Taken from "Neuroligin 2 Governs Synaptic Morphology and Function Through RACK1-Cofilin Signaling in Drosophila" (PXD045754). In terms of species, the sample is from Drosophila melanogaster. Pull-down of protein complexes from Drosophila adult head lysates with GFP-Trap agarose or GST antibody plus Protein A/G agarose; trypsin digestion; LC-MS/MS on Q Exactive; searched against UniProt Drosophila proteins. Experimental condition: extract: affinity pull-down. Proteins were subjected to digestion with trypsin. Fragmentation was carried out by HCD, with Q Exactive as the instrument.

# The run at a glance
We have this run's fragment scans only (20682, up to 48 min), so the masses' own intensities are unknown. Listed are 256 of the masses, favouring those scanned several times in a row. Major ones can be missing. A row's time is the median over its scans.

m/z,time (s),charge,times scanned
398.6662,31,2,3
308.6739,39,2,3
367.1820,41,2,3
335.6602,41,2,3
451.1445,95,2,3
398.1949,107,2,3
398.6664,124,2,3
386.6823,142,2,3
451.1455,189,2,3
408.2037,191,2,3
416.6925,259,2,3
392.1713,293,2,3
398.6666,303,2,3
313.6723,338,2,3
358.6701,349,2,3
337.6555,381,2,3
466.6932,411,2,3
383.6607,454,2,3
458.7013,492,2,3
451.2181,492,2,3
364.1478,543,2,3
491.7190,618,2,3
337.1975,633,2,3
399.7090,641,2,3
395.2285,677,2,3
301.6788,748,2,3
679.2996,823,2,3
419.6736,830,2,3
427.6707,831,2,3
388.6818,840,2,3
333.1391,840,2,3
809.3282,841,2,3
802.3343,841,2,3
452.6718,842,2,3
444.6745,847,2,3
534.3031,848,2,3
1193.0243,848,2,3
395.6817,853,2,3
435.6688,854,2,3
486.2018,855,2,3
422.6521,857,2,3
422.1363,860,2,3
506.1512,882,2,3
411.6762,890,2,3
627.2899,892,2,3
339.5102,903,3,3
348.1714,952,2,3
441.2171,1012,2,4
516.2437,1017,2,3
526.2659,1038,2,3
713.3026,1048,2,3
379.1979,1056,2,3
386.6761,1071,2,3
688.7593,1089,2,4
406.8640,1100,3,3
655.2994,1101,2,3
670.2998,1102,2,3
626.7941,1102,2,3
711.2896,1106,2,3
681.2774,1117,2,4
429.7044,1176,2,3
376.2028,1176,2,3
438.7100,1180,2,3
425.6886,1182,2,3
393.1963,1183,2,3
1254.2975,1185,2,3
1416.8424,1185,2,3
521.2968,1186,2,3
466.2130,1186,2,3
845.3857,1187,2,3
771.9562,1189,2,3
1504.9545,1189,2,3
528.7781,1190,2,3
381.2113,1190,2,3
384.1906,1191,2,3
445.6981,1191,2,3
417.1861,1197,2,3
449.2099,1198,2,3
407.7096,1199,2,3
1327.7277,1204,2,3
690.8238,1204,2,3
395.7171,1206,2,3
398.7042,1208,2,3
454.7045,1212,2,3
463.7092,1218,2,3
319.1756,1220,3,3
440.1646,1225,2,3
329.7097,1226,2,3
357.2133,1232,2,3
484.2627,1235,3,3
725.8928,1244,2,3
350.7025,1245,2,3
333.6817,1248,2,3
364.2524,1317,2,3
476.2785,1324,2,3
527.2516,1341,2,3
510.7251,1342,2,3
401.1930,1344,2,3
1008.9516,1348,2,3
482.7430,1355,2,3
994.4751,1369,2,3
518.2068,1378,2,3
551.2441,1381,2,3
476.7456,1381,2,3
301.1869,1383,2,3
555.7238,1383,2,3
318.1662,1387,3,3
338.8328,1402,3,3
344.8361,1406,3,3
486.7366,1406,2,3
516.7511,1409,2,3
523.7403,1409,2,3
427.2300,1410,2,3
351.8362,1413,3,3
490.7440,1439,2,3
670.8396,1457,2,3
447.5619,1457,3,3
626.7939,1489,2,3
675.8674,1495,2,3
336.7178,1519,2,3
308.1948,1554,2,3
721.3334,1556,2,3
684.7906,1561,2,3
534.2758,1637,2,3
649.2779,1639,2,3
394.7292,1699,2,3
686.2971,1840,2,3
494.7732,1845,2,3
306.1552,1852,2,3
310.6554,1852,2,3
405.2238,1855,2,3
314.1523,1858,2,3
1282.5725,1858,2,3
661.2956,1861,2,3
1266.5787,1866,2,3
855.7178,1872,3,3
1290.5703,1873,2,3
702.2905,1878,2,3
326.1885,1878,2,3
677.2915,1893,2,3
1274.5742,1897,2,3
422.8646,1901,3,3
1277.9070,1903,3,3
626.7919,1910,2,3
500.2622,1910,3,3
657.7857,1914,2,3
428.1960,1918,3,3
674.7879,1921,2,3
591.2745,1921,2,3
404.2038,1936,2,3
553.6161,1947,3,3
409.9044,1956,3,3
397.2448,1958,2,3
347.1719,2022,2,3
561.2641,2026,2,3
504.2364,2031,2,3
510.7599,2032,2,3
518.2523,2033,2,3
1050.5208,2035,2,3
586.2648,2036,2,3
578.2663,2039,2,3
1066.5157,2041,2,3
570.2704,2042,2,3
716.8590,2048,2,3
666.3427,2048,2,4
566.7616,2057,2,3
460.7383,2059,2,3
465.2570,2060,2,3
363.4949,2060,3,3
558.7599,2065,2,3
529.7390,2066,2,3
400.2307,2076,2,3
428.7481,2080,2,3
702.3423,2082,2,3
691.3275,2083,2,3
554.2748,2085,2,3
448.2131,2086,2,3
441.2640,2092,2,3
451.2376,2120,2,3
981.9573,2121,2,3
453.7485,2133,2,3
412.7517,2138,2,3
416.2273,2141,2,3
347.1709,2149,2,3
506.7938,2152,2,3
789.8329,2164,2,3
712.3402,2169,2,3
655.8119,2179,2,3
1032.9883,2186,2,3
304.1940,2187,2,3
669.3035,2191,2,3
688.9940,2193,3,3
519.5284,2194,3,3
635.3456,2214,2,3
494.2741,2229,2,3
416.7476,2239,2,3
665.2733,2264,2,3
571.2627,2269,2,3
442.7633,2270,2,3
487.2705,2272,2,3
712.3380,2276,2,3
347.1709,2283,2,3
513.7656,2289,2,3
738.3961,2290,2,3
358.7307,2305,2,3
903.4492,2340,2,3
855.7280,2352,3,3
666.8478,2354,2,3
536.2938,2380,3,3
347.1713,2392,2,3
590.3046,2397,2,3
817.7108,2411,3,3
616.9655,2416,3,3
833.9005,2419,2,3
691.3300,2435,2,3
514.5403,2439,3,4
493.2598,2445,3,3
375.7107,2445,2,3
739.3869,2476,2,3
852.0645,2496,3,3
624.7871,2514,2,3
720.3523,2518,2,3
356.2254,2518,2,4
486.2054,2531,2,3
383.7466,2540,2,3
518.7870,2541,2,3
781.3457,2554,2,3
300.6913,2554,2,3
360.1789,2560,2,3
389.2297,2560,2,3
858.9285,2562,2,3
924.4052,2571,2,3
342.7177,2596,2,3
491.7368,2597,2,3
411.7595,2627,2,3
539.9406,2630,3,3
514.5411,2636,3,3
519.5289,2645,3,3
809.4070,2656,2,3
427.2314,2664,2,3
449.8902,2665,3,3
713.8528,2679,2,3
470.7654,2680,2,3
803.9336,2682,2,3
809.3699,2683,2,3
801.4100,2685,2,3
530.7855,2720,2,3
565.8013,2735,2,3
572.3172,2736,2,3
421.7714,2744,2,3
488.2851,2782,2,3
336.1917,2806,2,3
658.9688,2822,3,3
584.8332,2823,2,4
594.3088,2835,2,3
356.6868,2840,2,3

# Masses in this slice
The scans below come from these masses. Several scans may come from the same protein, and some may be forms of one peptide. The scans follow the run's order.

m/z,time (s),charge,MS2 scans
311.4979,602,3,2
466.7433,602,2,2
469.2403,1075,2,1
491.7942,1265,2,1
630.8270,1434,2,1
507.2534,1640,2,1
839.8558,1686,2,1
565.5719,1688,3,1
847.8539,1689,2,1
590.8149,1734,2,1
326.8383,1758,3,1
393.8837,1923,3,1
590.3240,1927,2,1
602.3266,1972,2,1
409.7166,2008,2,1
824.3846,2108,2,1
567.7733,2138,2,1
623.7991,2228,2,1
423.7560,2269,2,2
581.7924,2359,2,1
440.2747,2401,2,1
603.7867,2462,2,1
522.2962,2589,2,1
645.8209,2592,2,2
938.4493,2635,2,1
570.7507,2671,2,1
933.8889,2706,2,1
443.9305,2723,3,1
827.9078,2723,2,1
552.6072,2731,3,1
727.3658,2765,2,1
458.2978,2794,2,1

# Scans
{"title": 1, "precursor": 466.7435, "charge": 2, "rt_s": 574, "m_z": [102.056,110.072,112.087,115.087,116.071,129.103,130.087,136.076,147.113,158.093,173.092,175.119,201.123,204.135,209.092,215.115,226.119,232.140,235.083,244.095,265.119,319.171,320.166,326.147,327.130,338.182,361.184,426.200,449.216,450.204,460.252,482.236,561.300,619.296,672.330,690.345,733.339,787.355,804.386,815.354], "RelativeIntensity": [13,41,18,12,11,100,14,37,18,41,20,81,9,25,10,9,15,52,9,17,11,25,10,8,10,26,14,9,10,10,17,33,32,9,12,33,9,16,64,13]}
First choice: KNETVEGR, probability 99%
From: Fatty acyl-CoA reductase (Sgp, Q9VLJ7)
What each peak is:
175.119: y1
804.386: y7
232.140: y2
158.093: y1-NH3
690.345: y6
561.300: y5
112.087: imm(R-NH3)
460.252: y4
244.095: internal-NE
787.355: y7-NH3
226.119: b2-NH3
361.184: y3
102.056: imm(E)
672.330: y6-H2O
215.115: y2-NH3
201.123: internal-TV

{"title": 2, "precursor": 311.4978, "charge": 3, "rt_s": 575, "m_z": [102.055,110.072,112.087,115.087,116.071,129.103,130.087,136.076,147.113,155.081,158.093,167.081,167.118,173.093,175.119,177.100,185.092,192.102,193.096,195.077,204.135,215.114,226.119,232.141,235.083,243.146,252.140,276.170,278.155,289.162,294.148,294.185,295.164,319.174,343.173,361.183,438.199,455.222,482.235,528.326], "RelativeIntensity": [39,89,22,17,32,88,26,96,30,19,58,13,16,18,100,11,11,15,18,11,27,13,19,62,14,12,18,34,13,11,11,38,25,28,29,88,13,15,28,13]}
Same neutral mass as scan 1, at another charge and at about the same time. The peaks in common include scan 1's y1, y2 and y3.
First choice: KNETVEGR, probability 99%
From: Fatty acyl-CoA reductase (Sgp, Q9VLJ7)
What each peak is:
175.119: y1
361.183: y3
232.141: y2
158.093: y1-NH3
102.055: imm(E)
343.173: y3-H2O
112.087: imm(R-NH3)
226.119: b2-NH3
455.222: b4-H2O
215.114: y2-NH3
243.146: b2

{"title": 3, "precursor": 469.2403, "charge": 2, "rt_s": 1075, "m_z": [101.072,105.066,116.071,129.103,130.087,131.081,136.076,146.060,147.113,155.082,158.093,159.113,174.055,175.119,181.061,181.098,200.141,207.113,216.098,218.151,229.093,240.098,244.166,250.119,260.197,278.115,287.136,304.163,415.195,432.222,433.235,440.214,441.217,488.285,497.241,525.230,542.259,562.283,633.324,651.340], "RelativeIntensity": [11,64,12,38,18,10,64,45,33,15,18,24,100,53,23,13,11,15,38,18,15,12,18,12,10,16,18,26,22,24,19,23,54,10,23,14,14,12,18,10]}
First choice: SQAYNNLK, probability 98%
From: V-type proton ATPase subunit C (Vha44, Q9V7N5)
What each peak is:
136.076: imm(Y)
216.098: b2
129.103: y1-H2O
147.113: y1
287.136: b3
130.087: y1-NH3
101.072: imm(Q)
260.197: y2
488.285: y4
651.340: y5

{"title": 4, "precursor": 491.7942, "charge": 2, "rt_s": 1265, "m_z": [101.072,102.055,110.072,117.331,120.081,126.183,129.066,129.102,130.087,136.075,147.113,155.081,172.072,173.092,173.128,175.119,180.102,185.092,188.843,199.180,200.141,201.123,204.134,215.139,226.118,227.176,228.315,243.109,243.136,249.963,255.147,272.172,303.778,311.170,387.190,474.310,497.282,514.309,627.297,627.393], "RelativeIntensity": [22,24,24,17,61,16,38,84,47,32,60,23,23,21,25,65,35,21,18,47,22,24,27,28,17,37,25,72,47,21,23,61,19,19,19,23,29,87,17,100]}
First choice: AGNILNKPR, probability 99%
From: Coronin (coro, A0A0B4KEJ7)
What each peak is:
627.393: y5
514.309: y4
243.109: b3
175.119: y1
272.172: y2
129.066: b2
497.282: y4-NH3
255.147: y2-NH3
101.072: a2

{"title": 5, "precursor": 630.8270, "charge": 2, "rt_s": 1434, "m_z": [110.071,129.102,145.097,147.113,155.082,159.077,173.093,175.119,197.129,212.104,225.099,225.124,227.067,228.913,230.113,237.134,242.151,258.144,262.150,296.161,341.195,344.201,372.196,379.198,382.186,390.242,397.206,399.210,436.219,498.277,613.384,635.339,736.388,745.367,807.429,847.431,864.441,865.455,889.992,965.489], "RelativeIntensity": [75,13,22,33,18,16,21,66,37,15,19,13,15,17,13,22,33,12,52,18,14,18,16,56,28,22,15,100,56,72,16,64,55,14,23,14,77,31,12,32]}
First choice: [-17.0265]-QLATGATHVHSR, probability 99%
From: Ferritin light chain (Fer2LCH, Q9VA83)
What each peak is:
399.210: y3
864.441: y8
110.071: imm(H)
498.277: y4
175.119: y1
635.339: y5
379.198: b4-H2O
436.219: b5-H2O
736.388: y6
262.150: y2
197.129: a2
965.489: y9
382.186: b8++
807.429: y7
145.097: internal-AT-CO
237.134: internal-HV
173.093: internal-AT
225.099: internal-HS
296.161: b3
155.082: internal-AT-H2O
159.077: internal-TG
212.104: internal-ATG-H2O
397.206: b4
745.367: b8-H2O
225.124: b2
230.113: internal-ATG

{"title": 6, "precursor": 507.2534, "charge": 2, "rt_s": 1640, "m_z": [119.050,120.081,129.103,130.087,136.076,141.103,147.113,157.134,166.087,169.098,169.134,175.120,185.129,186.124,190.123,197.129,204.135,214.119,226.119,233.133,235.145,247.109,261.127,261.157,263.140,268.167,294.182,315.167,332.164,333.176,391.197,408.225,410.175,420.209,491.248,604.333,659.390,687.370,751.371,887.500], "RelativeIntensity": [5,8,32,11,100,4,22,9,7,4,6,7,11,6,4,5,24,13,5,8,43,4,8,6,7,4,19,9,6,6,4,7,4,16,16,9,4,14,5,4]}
First choice: YVM[+15.9949]LASEGK, probability 99%
From: Larval serum protein 1 gamma chain (Lsp1gamma, P11997)
What each peak is:
136.076: imm(Y)
235.145: a2
129.103: y1-H2O
204.135: y2
147.113: y1
491.248: y5
420.209: y4
687.370: y7-CH4SO
185.129: internal-LA
130.087: y1-NH3
157.134: internal-LA-CO
604.333: y6
315.167: y3-H2O
261.127: internal-M[+15.9949]L
233.133: internal-M[+15.9949]L-CO
263.140: b2
332.164: internal-M[+15.9949]LA
333.176: y3
186.124: y2-H2O
751.371: y7
247.109: internal-VM[+15.9949]
410.175: b3

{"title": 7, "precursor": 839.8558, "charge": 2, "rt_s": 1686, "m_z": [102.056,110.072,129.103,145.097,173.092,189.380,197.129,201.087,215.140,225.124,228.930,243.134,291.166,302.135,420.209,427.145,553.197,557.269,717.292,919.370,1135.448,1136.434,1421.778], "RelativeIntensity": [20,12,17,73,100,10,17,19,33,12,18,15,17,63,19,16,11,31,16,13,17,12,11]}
First choice: TAELESEAMC[+57.0215]HEGSK, probability 99%
From: Coronin (coro, A0A0B4KEJ7)
What each peak is:
173.092: b2
145.097: a2
302.135: b3
215.140: internal-EL-CO
557.269: y5
102.056: imm(E)
420.209: y4
201.087: internal-AE
291.166: y3
129.103: y1-H2O
1135.448: y10
717.292: y6
243.134: internal-EL
919.370: y8
225.124: internal-EL-H2O
110.072: imm(H)

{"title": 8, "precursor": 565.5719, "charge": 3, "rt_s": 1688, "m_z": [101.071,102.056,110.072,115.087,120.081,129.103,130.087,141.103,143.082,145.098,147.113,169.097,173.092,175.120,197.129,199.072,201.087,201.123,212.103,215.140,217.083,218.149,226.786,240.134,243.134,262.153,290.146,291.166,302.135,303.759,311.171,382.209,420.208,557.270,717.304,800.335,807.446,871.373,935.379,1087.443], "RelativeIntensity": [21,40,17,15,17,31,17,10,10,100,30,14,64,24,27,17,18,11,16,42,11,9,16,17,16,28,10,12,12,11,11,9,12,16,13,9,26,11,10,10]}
Compared with scan 7, the neutral mass is about 16.00 Da heavier. The peaks in common include that scan's b2, b3, y3, y4, y5 and y6. Moved by the same mass: that scan's y8 to 935.379.
First choice: TAELESEAM[+15.9949]C[+57.0215]HEGSK, probability 99%
From: Coronin (coro, A0A0B4KEJ7)
What each peak is:
145.098: a2
173.092: b2
102.056: imm(E)
129.103: y1-H2O
147.113: y1
130.087: y1-NH3
110.072: imm(H)
557.270: y5
717.304: y6
302.135: b3
420.208: y4
291.166: y3
871.373: y8-CH4SO
1087.443: y10-CH4SO
935.379: y8
800.335: y7-CH4SO

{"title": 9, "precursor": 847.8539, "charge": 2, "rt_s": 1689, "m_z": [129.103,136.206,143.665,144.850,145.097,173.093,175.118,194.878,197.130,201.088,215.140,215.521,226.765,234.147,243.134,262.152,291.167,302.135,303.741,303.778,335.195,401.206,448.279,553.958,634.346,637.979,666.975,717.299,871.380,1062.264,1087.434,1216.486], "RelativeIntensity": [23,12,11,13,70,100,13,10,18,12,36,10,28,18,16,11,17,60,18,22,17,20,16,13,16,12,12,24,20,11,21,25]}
Same neutral mass as scan 8, in a different charge state and at about the same time. Shared peaks include scan 8's b2, b3, y3 and y6.
First choice: TAELESEAM[+15.9949]C[+57.0215]HEGSK, probability 90%
From: Coronin (coro, A0A0B4KEJ7)
What each peak is:
173.093: b2
145.097: a2
302.135: b3
1216.486: y11-CH4SO
717.299: y6
129.103: y1-H2O
871.380: y8-CH4SO
234.147: y2
291.167: y3

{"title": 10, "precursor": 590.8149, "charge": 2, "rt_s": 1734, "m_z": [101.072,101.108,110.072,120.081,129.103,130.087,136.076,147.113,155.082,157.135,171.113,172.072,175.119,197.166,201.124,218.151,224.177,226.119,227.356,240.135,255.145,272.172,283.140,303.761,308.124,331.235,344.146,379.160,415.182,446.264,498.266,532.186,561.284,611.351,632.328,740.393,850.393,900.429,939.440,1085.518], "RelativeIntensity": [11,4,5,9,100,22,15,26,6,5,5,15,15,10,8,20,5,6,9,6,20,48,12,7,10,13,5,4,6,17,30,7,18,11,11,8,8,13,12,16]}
First choice: KLSGYAN[+0.9840]DLAK, probability 98%
From: Ferritin light chain (Fer2LCH, Q9VA83)
What each peak is:
129.103: y1-H2O
147.113: y1
130.087: y1-NH3
218.151: y2
561.284: y5
446.264: y4
136.076: imm(Y)
331.235: y3
939.440: y9
632.328: y6
308.124: internal-SGY
201.124: y2-NH3
850.393: b8
415.182: internal-AN[+0.9840]DL
344.146: internal-N[+0.9840]DL
224.177: b2-H2O
379.160: internal-SGYA
101.108: a1

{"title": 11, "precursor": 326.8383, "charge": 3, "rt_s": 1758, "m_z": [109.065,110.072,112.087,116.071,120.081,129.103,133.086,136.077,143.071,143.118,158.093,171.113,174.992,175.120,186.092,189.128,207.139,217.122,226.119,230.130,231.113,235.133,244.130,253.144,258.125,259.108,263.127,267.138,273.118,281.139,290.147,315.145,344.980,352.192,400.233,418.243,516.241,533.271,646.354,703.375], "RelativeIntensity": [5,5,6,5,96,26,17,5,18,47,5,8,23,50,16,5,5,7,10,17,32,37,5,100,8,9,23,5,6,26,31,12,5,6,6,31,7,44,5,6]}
First choice: QFGLDKDR, probability 99%
From: Larval serum protein 1 gamma chain (Lsp1gamma, P11997)
What each peak is:
120.081: imm(F)
175.120: y1
143.118: internal-GL-CO
533.271: y4
290.147: y2
418.243: y3
315.145: b3-H2O
259.108: b2-NH3
171.113: internal-GL
258.125: b2-H2O
516.241: y4-NH3
400.233: y3-H2O
112.087: imm(R-NH3)
352.192: y6++
273.118: y2-NH3
703.375: y6
244.130: internal-DK
267.138: y4++
646.354: y5
158.093: y1-NH3

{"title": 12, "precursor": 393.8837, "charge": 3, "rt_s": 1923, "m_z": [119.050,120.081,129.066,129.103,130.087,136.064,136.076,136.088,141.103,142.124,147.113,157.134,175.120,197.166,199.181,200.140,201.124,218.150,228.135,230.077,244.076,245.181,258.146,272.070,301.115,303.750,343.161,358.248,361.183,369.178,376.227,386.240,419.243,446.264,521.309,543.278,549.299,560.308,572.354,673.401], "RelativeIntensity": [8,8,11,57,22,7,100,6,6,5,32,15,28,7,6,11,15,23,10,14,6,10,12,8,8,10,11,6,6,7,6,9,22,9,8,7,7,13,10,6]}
Compared with scan 10, this peptide measures about 0.99 Da lighter. The peaks in common include that scan's y1, y2 and y4. Moved by the same mass: that scan's y5 to 560.308.
First choice: KLSGYANDLAK, probability 99%
From: Ferritin light chain (Fer2LCH, Q9VA83)
What each peak is:
136.076: imm(Y)
129.103: y1-H2O
147.113: y1
218.150: y2
130.087: y1-NH3
201.124: y2-NH3
230.077: internal-ND
560.308: y5
258.146: internal-LSG
200.140: y2-H2O
343.161: internal-NDL
386.240: b4
446.264: y4
521.309: a5
301.115: internal-AND
543.278: y5-NH3
549.299: b5
358.248: a4

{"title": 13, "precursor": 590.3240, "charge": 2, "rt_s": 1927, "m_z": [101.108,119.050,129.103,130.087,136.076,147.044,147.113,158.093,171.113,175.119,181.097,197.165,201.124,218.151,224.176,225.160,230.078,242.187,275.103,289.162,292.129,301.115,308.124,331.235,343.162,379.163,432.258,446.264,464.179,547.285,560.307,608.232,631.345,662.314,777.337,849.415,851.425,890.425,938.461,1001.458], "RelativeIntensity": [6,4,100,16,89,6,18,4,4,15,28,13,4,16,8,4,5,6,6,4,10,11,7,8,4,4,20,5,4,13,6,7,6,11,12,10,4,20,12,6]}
Same neutral mass as scan 12, at another charge and at about the same time. Recurring here: that scan's y1, y2, y4 and y5.
First choice: KLSGYANDLAK, probability 99%
From: Ferritin light chain (Fer2LCH, Q9VA83)
What each peak is:
129.103: y1-H2O
136.076: imm(Y)
147.113: y1
130.087: y1-NH3
218.151: y2
938.461: y9
301.115: internal-AND
849.415: b8
331.235: y3
224.176: b2-H2O
308.124: internal-SGY
101.108: a1
631.345: y6
242.187: b2
560.307: y5
446.264: y4
230.078: internal-ND
379.163: internal-SGYA
201.124: y2-NH3
225.160: b2-NH3
851.425: y8
464.179: internal-YAND
343.162: internal-NDL
Another precursor seems to contribute: YQLDDDASVR (2+), giving y1 175.119, b2 292.129, y4 432.258, y5 547.285, y6 662.314, y7 777.337, y8 890.425

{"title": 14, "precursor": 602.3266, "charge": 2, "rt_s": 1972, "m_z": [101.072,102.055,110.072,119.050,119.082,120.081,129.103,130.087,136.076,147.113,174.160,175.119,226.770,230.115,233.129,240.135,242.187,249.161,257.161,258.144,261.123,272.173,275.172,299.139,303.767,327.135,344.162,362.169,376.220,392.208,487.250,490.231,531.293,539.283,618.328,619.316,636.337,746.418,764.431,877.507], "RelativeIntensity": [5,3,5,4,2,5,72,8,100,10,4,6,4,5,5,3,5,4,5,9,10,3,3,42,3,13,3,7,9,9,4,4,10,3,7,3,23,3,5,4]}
First choice: YYLKPYTQK, probability 99%
From: Larval serum protein 1 gamma chain (Lsp1gamma, P11997)
What each peak is:
136.076: imm(Y)
129.103: y1-H2O
299.139: a2
636.337: y5
327.135: b2
147.113: y1
261.123: internal-PY
376.220: y3
258.144: y2-NH3
130.087: y1-NH3
362.169: internal-PYT
618.328: y5-H2O
230.115: internal-TQ
101.072: imm(Q)
233.129: internal-PY-CO
242.187: internal-LK
257.161: y2-H2O
764.431: y6
490.231: internal-PYTQ
344.162: internal-PYT-H2O
539.283: y4
746.418: y6-H2O
275.172: y2

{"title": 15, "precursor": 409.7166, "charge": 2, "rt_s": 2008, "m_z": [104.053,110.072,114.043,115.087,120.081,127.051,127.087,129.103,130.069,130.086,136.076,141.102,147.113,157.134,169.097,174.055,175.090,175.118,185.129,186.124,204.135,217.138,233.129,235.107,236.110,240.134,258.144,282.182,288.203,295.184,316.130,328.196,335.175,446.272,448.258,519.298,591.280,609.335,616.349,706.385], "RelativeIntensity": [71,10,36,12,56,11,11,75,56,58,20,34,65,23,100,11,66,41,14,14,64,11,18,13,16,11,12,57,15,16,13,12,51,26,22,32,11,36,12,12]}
First choice: MAPALMGK, probability 99%
From: Fatty acyl-CoA reductase (Sgp, Q9VLJ7)
What each peak is:
129.103: y1-H2O
104.053: imm(M)
175.090: a2
147.113: y1
204.135: y2
130.086: y1-NH3
282.182: internal-PAL
335.175: y3
519.298: y5
448.258: y4
186.124: y2-H2O
616.349: y6
240.134: internal-APA

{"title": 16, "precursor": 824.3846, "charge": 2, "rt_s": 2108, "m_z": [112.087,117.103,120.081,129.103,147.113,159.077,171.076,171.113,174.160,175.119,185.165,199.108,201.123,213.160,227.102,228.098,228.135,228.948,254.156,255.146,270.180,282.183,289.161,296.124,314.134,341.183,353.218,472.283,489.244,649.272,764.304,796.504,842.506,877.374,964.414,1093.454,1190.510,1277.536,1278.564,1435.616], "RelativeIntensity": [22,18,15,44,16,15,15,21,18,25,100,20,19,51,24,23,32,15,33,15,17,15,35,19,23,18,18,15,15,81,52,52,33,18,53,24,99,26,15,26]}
First choice: VLGTSPESIDC[+57.0215]AENR, probability 99%
From: Multifunctional protein r (r, P05990)
What each peak is:
185.165: a2
1190.510: y10
649.272: y5
964.414: y8
764.304: y6
213.160: b2
289.161: y2
1435.616: y13
1277.536: y11
175.119: y1
227.102: internal-PE
1093.454: y9
314.134: internal-SPE
112.087: imm(R-NH3)
171.113: internal-LG
199.108: internal-PE-CO
201.123: internal-SI
296.124: internal-SPE-H2O
877.374: y7
353.218: b4-H2O
270.180: b3
489.244: y4
159.077: internal-GT

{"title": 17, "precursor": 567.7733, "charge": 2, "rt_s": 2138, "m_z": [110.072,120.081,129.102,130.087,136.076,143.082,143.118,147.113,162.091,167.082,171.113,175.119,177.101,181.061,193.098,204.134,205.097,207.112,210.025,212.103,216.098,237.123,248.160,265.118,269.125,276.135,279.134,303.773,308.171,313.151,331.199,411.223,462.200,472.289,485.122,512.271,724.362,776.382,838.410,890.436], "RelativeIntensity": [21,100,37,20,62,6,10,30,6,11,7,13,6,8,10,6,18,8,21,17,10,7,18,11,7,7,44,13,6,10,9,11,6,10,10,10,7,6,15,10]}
First choice: FPNTYTYTK, probability 90%
From: Fatty acyl-CoA reductase (Sgp, Q9VLJ7)
What each peak is:
120.081: imm(F)
136.076: imm(Y)
129.102: y1-H2O
147.113: y1
130.087: y1-NH3
248.160: y2
212.103: internal-PN
411.223: y3
265.118: internal-TY
216.098: internal-NT
512.271: y4
313.151: internal-PNT
237.123: internal-TY-CO
776.382: y6

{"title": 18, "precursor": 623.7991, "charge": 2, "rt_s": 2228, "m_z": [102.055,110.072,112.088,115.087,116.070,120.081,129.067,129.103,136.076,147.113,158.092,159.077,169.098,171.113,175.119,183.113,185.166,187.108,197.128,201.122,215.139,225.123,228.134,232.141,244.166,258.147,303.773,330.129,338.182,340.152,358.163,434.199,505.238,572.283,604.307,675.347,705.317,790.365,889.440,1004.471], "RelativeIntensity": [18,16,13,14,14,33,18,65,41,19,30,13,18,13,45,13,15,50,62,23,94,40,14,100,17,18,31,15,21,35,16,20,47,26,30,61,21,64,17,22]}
First choice: EIDVDAVASDGR, probability 99%
From: Multifunctional protein r (r, P05990)
What each peak is:
232.141: y2
215.139: a2
790.365: y8
675.347: y7
505.238: y5
175.119: y1
225.123: b2-H2O
340.152: b3-H2O
158.092: y1-NH3
604.307: y6
1004.471: y10
434.199: y4
258.147: internal-VAS
102.055: a1
889.440: y9
358.163: b3
330.129: internal-DVD
112.088: imm(R-NH3)
171.113: internal-AV
159.077: internal-AS

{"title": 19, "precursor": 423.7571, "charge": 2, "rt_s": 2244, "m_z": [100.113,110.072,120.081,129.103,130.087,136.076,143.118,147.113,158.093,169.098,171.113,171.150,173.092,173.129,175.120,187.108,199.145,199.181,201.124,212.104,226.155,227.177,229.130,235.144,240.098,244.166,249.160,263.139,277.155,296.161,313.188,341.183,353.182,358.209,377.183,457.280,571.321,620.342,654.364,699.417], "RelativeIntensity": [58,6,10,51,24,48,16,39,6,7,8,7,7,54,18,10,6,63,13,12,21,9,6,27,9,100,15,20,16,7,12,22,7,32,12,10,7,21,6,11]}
First choice: LLYVNPK, probability 99%
From: Fatty acyl-CoA reductase (Sgp, Q9VLJ7)
What each peak is:
244.166: y2
199.181: a2
129.103: y1-H2O
136.076: imm(Y)
147.113: y1
358.209: y3
235.144: internal-YV-CO
130.087: y1-NH3
341.183: y3-NH3
620.342: y5
226.155: y2-H2O
263.139: internal-YV
277.155: internal-LY
249.160: internal-LY-CO
212.104: internal-NP
377.183: internal-YVN
457.280: y4
227.177: b2

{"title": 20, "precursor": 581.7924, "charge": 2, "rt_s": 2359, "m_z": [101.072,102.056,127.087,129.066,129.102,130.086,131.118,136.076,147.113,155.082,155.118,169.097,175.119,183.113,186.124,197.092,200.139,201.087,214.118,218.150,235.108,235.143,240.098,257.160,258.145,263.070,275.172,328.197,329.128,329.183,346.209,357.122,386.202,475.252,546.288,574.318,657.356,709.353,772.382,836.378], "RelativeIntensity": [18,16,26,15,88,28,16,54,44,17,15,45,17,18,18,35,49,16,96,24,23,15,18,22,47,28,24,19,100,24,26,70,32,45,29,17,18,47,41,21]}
First choice: VNIDM[+15.9949]VEQAK, probability 99%
From: V-type proton ATPase subunit C (Vha44, Q9V7N5)
What each peak is:
214.118: b2
129.102: y1-H2O
200.139: y2-H2O
475.252: y4
147.113: y1
772.382: y7-CH4SO
197.092: b2-NH3
130.086: y1-NH3
346.209: y3
218.150: y2
329.183: y3-NH3
836.378: y7
328.197: y3-H2O
657.356: y6-CH4SO
186.124: a2
101.072: imm(Q)
574.318: y5
102.056: imm(E)

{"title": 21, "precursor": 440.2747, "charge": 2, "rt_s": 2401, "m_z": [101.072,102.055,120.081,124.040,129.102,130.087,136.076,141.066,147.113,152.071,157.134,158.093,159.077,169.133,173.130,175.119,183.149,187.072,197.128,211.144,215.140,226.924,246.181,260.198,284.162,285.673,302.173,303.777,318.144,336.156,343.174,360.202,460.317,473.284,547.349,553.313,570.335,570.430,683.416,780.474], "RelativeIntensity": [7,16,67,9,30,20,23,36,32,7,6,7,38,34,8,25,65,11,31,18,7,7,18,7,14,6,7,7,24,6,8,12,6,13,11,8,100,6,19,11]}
First choice: VPLPINAR, probability 99%
From: FAD-dependent oxidoreductase domain-containing protein 1 homolog (l(2)37Bb, Q9VJ10)
What each peak is:
570.335: y5
169.133: a2
197.128: b2
175.119: y1
683.416: y6
473.284: y4
360.202: y3
780.474: y7
343.174: y3-NH3
553.313: y5-NH3
158.093: y1-NH3
285.673: y5++

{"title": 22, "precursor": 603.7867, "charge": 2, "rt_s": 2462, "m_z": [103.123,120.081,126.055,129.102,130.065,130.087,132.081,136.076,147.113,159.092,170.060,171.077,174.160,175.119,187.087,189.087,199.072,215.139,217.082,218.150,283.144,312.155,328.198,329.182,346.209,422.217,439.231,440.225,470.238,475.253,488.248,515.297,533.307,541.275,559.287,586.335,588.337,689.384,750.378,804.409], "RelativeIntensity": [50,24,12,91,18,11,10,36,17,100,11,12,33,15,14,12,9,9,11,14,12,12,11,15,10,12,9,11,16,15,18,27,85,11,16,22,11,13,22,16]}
First choice: ESWDTLEQAK, probability 99%
From: Fatty acyl-CoA reductase (Sgp, Q9VLJ7)
What each peak is:
159.092: imm(W)
129.102: y1-H2O
147.113: y1
804.409: y7
475.253: y4
329.182: y3-NH3
218.150: y2
689.384: y6
189.087: a2
217.082: b2
588.337: y5
130.087: y1-NH3
328.198: y3-H2O
346.209: y3
199.072: b2-H2O

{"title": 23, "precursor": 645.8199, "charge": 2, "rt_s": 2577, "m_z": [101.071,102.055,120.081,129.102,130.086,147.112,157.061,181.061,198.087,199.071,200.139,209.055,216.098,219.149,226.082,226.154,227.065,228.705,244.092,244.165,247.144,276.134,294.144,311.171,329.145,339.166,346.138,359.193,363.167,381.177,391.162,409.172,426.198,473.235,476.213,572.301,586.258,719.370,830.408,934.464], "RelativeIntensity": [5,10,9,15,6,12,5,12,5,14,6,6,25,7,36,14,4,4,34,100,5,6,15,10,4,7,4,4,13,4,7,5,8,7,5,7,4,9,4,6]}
First choice: ENLSQFVNDPK, probability 99%
From: Larval serum protein 1 gamma chain (Lsp1gamma, P11997)
What each peak is:
244.165: y2
226.082: b2-H2O
244.092: b2
216.098: a2
129.102: y1-H2O
226.154: y2-H2O
363.167: internal-SQF
147.112: y1
102.055: a1
120.081: imm(F)
719.370: y6
426.198: b4-H2O
339.166: b3-H2O
219.149: internal-FV-CO
473.235: y4
572.301: y5
934.464: y8
130.086: y1-NH3
276.134: internal-QF
101.071: imm(Q)
247.144: internal-FV
476.213: internal-FVND
359.193: y3
329.145: internal-VND
830.408: y7-NH3
227.065: b2-NH3

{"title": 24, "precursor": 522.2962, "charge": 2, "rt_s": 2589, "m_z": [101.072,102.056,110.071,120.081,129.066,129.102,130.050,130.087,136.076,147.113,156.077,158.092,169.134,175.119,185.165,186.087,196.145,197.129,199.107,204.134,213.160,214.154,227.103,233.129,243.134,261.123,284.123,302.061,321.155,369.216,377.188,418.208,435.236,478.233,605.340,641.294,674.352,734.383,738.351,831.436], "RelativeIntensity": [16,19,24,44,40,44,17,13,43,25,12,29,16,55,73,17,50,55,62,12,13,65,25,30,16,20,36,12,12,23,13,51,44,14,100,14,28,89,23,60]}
First choice: IVPEGLPYR, probability 99%
From: Uncharacterized protein, isoform F (CG11017, Q9VIM1)
What each peak is:
605.340: y5
734.383: y6
185.165: a2
199.107: internal-PE-CO
831.436: y7
197.129: internal-VP
175.119: y1
418.208: y3-NH3
435.236: y3
136.076: imm(Y)
284.123: internal-PEG
233.129: internal-PY-CO
158.092: y1-NH3
227.103: internal-PE
261.123: internal-PY
102.056: imm(E)
169.134: internal-VP-CO
213.160: b2
321.155: y2-NH3

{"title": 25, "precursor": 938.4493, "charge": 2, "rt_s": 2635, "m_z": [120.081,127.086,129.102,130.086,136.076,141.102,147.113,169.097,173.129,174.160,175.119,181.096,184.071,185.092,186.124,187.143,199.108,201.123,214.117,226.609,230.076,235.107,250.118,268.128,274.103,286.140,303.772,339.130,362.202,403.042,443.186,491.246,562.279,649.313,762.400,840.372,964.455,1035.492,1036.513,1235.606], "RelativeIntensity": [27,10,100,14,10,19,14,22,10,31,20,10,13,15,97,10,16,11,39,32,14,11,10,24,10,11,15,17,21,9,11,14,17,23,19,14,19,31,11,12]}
First choice: NVNDPTSIASDLSAENTK, probability 99%
From: Uncharacterized protein, isoform L (Dmel\CG1674, H9XVM9)
What each peak is:
129.102: y1-H2O
186.124: a2
214.117: b2
1035.492: y10
268.128: internal-PTS-H2O
649.313: y6
362.202: y3
964.455: y9
762.400: y7
562.279: y5
147.113: y1
491.246: y4
130.086: y1-NH3
1235.606: y12
286.140: internal-PTS
443.186: b4
274.103: internal-ASD

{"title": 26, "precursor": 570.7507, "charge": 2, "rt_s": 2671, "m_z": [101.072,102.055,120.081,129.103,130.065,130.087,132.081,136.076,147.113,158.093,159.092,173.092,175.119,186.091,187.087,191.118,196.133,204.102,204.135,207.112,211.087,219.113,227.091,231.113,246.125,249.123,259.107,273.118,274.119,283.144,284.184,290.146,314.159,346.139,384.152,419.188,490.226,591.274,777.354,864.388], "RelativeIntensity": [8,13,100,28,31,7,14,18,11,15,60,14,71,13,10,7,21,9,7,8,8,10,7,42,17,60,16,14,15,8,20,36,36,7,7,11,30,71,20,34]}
First choice: EFSWTAEDR, probability 99%
From: Larval serum protein 1 gamma chain (Lsp1gamma, P11997)
What each peak is:
120.081: imm(F)
591.274: y5
175.119: y1
159.092: imm(W)
249.123: a2
290.146: y2
864.388: y7
490.226: y4
777.354: y6
246.125: internal-SW-CO
259.107: b2-H2O
158.093: y1-NH3
274.119: internal-SW
173.092: internal-TA
273.118: y2-NH3
102.055: a1
419.188: y3
346.139: b3-H2O

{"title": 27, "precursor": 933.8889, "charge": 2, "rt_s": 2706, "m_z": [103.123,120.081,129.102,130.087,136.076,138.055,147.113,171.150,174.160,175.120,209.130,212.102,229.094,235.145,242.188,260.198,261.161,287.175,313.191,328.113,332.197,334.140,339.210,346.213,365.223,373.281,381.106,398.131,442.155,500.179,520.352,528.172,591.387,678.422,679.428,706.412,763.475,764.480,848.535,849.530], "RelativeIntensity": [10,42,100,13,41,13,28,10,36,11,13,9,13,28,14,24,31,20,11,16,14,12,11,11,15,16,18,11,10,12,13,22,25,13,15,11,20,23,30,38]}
First choice: unknown

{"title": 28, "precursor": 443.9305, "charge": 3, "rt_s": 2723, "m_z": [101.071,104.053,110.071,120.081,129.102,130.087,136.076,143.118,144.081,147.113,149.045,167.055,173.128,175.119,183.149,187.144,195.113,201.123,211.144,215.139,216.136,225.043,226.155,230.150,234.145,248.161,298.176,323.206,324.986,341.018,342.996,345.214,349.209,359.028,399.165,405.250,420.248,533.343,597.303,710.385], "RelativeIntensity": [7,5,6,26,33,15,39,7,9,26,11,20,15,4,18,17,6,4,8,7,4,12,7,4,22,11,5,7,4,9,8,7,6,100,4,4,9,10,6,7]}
First choice: KPPPIYTLATTK, probability 99%
From: Fatty acyl-CoA reductase (Sgp, Q9VLJ7)
What each peak is:
136.076: imm(Y)
129.102: y1-H2O
147.113: y1
130.087: y1-NH3
248.161: y2
533.343: b5
420.248: y4
323.206: b3
226.155: b2
349.209: y3
405.250: internal-PPPI
230.150: y2-H2O

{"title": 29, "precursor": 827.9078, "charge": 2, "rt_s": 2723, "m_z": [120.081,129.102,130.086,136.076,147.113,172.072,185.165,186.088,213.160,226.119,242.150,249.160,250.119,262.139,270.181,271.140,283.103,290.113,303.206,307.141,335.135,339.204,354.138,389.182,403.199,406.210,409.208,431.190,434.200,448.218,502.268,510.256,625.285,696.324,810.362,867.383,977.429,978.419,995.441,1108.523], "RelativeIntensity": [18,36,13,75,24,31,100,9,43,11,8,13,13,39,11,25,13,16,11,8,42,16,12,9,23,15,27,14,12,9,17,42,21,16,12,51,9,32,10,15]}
First choice: IVGNYLQGNADTFDK, probability 99%
From: Larval serum protein 1 gamma chain (Lsp1gamma, P11997)
What each peak is:
185.165: a2
136.076: imm(Y)
867.383: y8
213.160: b2
335.135: internal-GNY
510.256: y4
262.139: y2
129.102: y1-H2O
978.419: y9-NH3
172.072: internal-GN
409.208: y3
271.140: internal-VGN
147.113: y1
625.285: y5
120.081: imm(F)
696.324: y6
1108.523: y10
130.086: y1-NH3
810.362: y7
434.200: y8++
270.181: b3
995.441: y9
448.218: internal-GNYL
186.088: internal-QG
977.429: y9-H2O
242.150: internal-LQ

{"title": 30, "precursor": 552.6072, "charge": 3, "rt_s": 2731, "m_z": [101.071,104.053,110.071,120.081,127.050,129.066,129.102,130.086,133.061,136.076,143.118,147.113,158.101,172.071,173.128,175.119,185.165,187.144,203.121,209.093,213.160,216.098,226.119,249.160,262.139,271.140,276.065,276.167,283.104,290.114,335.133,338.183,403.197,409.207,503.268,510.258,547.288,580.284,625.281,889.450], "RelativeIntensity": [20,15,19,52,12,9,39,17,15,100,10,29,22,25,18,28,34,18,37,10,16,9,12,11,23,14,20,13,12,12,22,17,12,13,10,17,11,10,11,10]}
First choice: IVGNYLQGNADTFDK isolated at M+1, probability 98%
From: Larval serum protein 1 gamma chain (Lsp1gamma, P11997)
What each peak is:
136.076: imm(Y)
120.081: imm(F)
129.102: y1-H2O
185.165: a2
147.113: y1
172.071: internal-GN
262.139: y2
335.133: internal-GNY
101.071: imm(Q)
510.258: y4
130.086: y1-NH3
213.160: b2
271.140: internal-VGN
409.207: y3
547.288: b5
625.281: y5

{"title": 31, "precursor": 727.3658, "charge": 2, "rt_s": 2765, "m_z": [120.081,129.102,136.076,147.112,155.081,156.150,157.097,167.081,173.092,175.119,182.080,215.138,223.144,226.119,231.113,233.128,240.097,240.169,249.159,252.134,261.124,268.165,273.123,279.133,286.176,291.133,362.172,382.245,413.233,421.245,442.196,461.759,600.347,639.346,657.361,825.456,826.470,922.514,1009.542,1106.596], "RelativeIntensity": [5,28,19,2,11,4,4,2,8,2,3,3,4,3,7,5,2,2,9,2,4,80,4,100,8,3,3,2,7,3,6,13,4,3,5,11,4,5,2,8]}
First choice: unknown

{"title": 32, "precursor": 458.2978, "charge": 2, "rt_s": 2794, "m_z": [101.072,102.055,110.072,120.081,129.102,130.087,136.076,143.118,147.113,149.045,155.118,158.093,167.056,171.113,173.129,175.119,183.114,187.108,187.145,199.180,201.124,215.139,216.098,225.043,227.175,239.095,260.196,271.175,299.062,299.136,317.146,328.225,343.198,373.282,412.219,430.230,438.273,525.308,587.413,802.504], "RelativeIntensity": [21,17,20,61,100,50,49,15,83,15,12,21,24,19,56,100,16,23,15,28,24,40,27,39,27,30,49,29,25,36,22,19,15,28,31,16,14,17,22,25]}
First choice: LSQTLLLK, probability 99%
From: Proliferating cell nuclear antigen 2 (PCNA2, Q9VIT0)
What each peak is:
129.102: y1-H2O
147.113: y1
173.129: a2
130.087: y1-NH3
260.196: y2
299.136: internal-SQT-H2O
412.219: b4-H2O
373.282: y3
802.504: y7
201.124: b2
317.146: internal-SQT
587.413: y5
101.072: imm(Q)
328.225: internal-TLL
525.308: b5-H2O
430.230: b4
183.114: b2-H2O
343.198: internal-QTL

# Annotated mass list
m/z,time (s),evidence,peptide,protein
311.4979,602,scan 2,KNETVEGR,Sgp
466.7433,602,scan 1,KNETVEGR,Sgp
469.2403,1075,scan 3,SQAYNNLK,Vha44
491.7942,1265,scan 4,AGNILNKPR,coro
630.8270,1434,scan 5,[-17.0265]-QLATGATHVHSR,Fer2LCH
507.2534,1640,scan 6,YVM[+15.9949]LASEGK,Lsp1gamma
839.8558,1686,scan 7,TAELESEAMC[+57.0215]HEGSK,coro
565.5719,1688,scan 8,TAELESEAM[+15.9949]C[+57.0215]HEGSK,coro
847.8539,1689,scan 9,TAELESEAM[+15.9949]C[+57.0215]HEGSK,coro
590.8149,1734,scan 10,KLSGYAN[+0.9840]DLAK,Fer2LCH
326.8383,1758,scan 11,QFGLDKDR,Lsp1gamma
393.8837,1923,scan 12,KLSGYANDLAK,Fer2LCH
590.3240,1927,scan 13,KLSGYANDLAK,Fer2LCH
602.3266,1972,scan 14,YYLKPYTQK,Lsp1gamma
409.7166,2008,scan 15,MAPALMGK,Sgp
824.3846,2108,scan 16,VLGTSPESIDC[+57.0215]AENR,r
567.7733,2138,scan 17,FPNTYTYTK,Sgp
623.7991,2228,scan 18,EIDVDAVASDGR,r
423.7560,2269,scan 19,LLYVNPK,Sgp
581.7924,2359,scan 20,VNIDM[+15.9949]VEQAK,Vha44
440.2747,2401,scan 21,VPLPINAR,l(2)37Bb
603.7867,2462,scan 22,ESWDTLEQAK,Sgp
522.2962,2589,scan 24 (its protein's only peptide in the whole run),IVPEGLPYR,"Uncharacterized protein, isoform F (Q9VIM1) (rests on one peptide)"
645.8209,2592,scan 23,ENLSQFVNDPK,Lsp1gamma
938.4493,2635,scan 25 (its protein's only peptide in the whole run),NVNDPTSIASDLSAENTK,"Uncharacterized protein, isoform L (H9XVM9) (rests on one peptide)"
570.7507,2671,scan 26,EFSWTAEDR,Lsp1gamma
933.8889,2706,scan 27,unassigned,-
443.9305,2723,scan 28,KPPPIYTLATTK,Sgp
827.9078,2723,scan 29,IVGNYLQGNADTFDK,Lsp1gamma
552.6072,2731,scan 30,IVGNYLQGNADTFDK isolated at M+1,Lsp1gamma
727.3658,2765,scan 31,unassigned,-
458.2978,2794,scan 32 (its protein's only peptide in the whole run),LSQTLLLK,PCNA2 (rests on one peptide)

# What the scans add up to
- Scans 1, 2, 15, 17, 19, 22 and 28: 6 peptides of Fatty acyl-CoA reductase (Sgp, Q9VLJ7). These scans cover residues 48-55, 194-210, 266-272, 310-321 and 460-469 of its 523 residues.
- Scans 3 and 20: 2 peptides of V-type proton ATPase subunit C (Vha44, Q9V7N5). These scans cover residues 589-596 and 826-835 of its 836 residues.
- Scans 4, 7, 8 and 9: 2 peptides of Coronin (coro, A0A0B4KEJ7). These scans cover residues 205-219 and 415-423 of its 535 residues.
- Scans 5, 10, 12 and 13: 2 peptides of Ferritin light chain (Fer2LCH, Q9VA83). These scans cover residues 154-165 and 196-206 of its 227 residues.
- Scans 6, 11, 14, 23, 26, 29 and 30: 6 peptides of Larval serum protein 1 gamma chain (Lsp1gamma, P11997). These scans cover residues 241-251, 309-316, 424-438, 495-503, 627-635 and 644-652 of its 772 residues.
- Scans 16 and 18: 2 peptides of Multifunctional protein r (r, P05990). These scans cover residues 1048-1062 and 1148-1159 of its 2224 residues.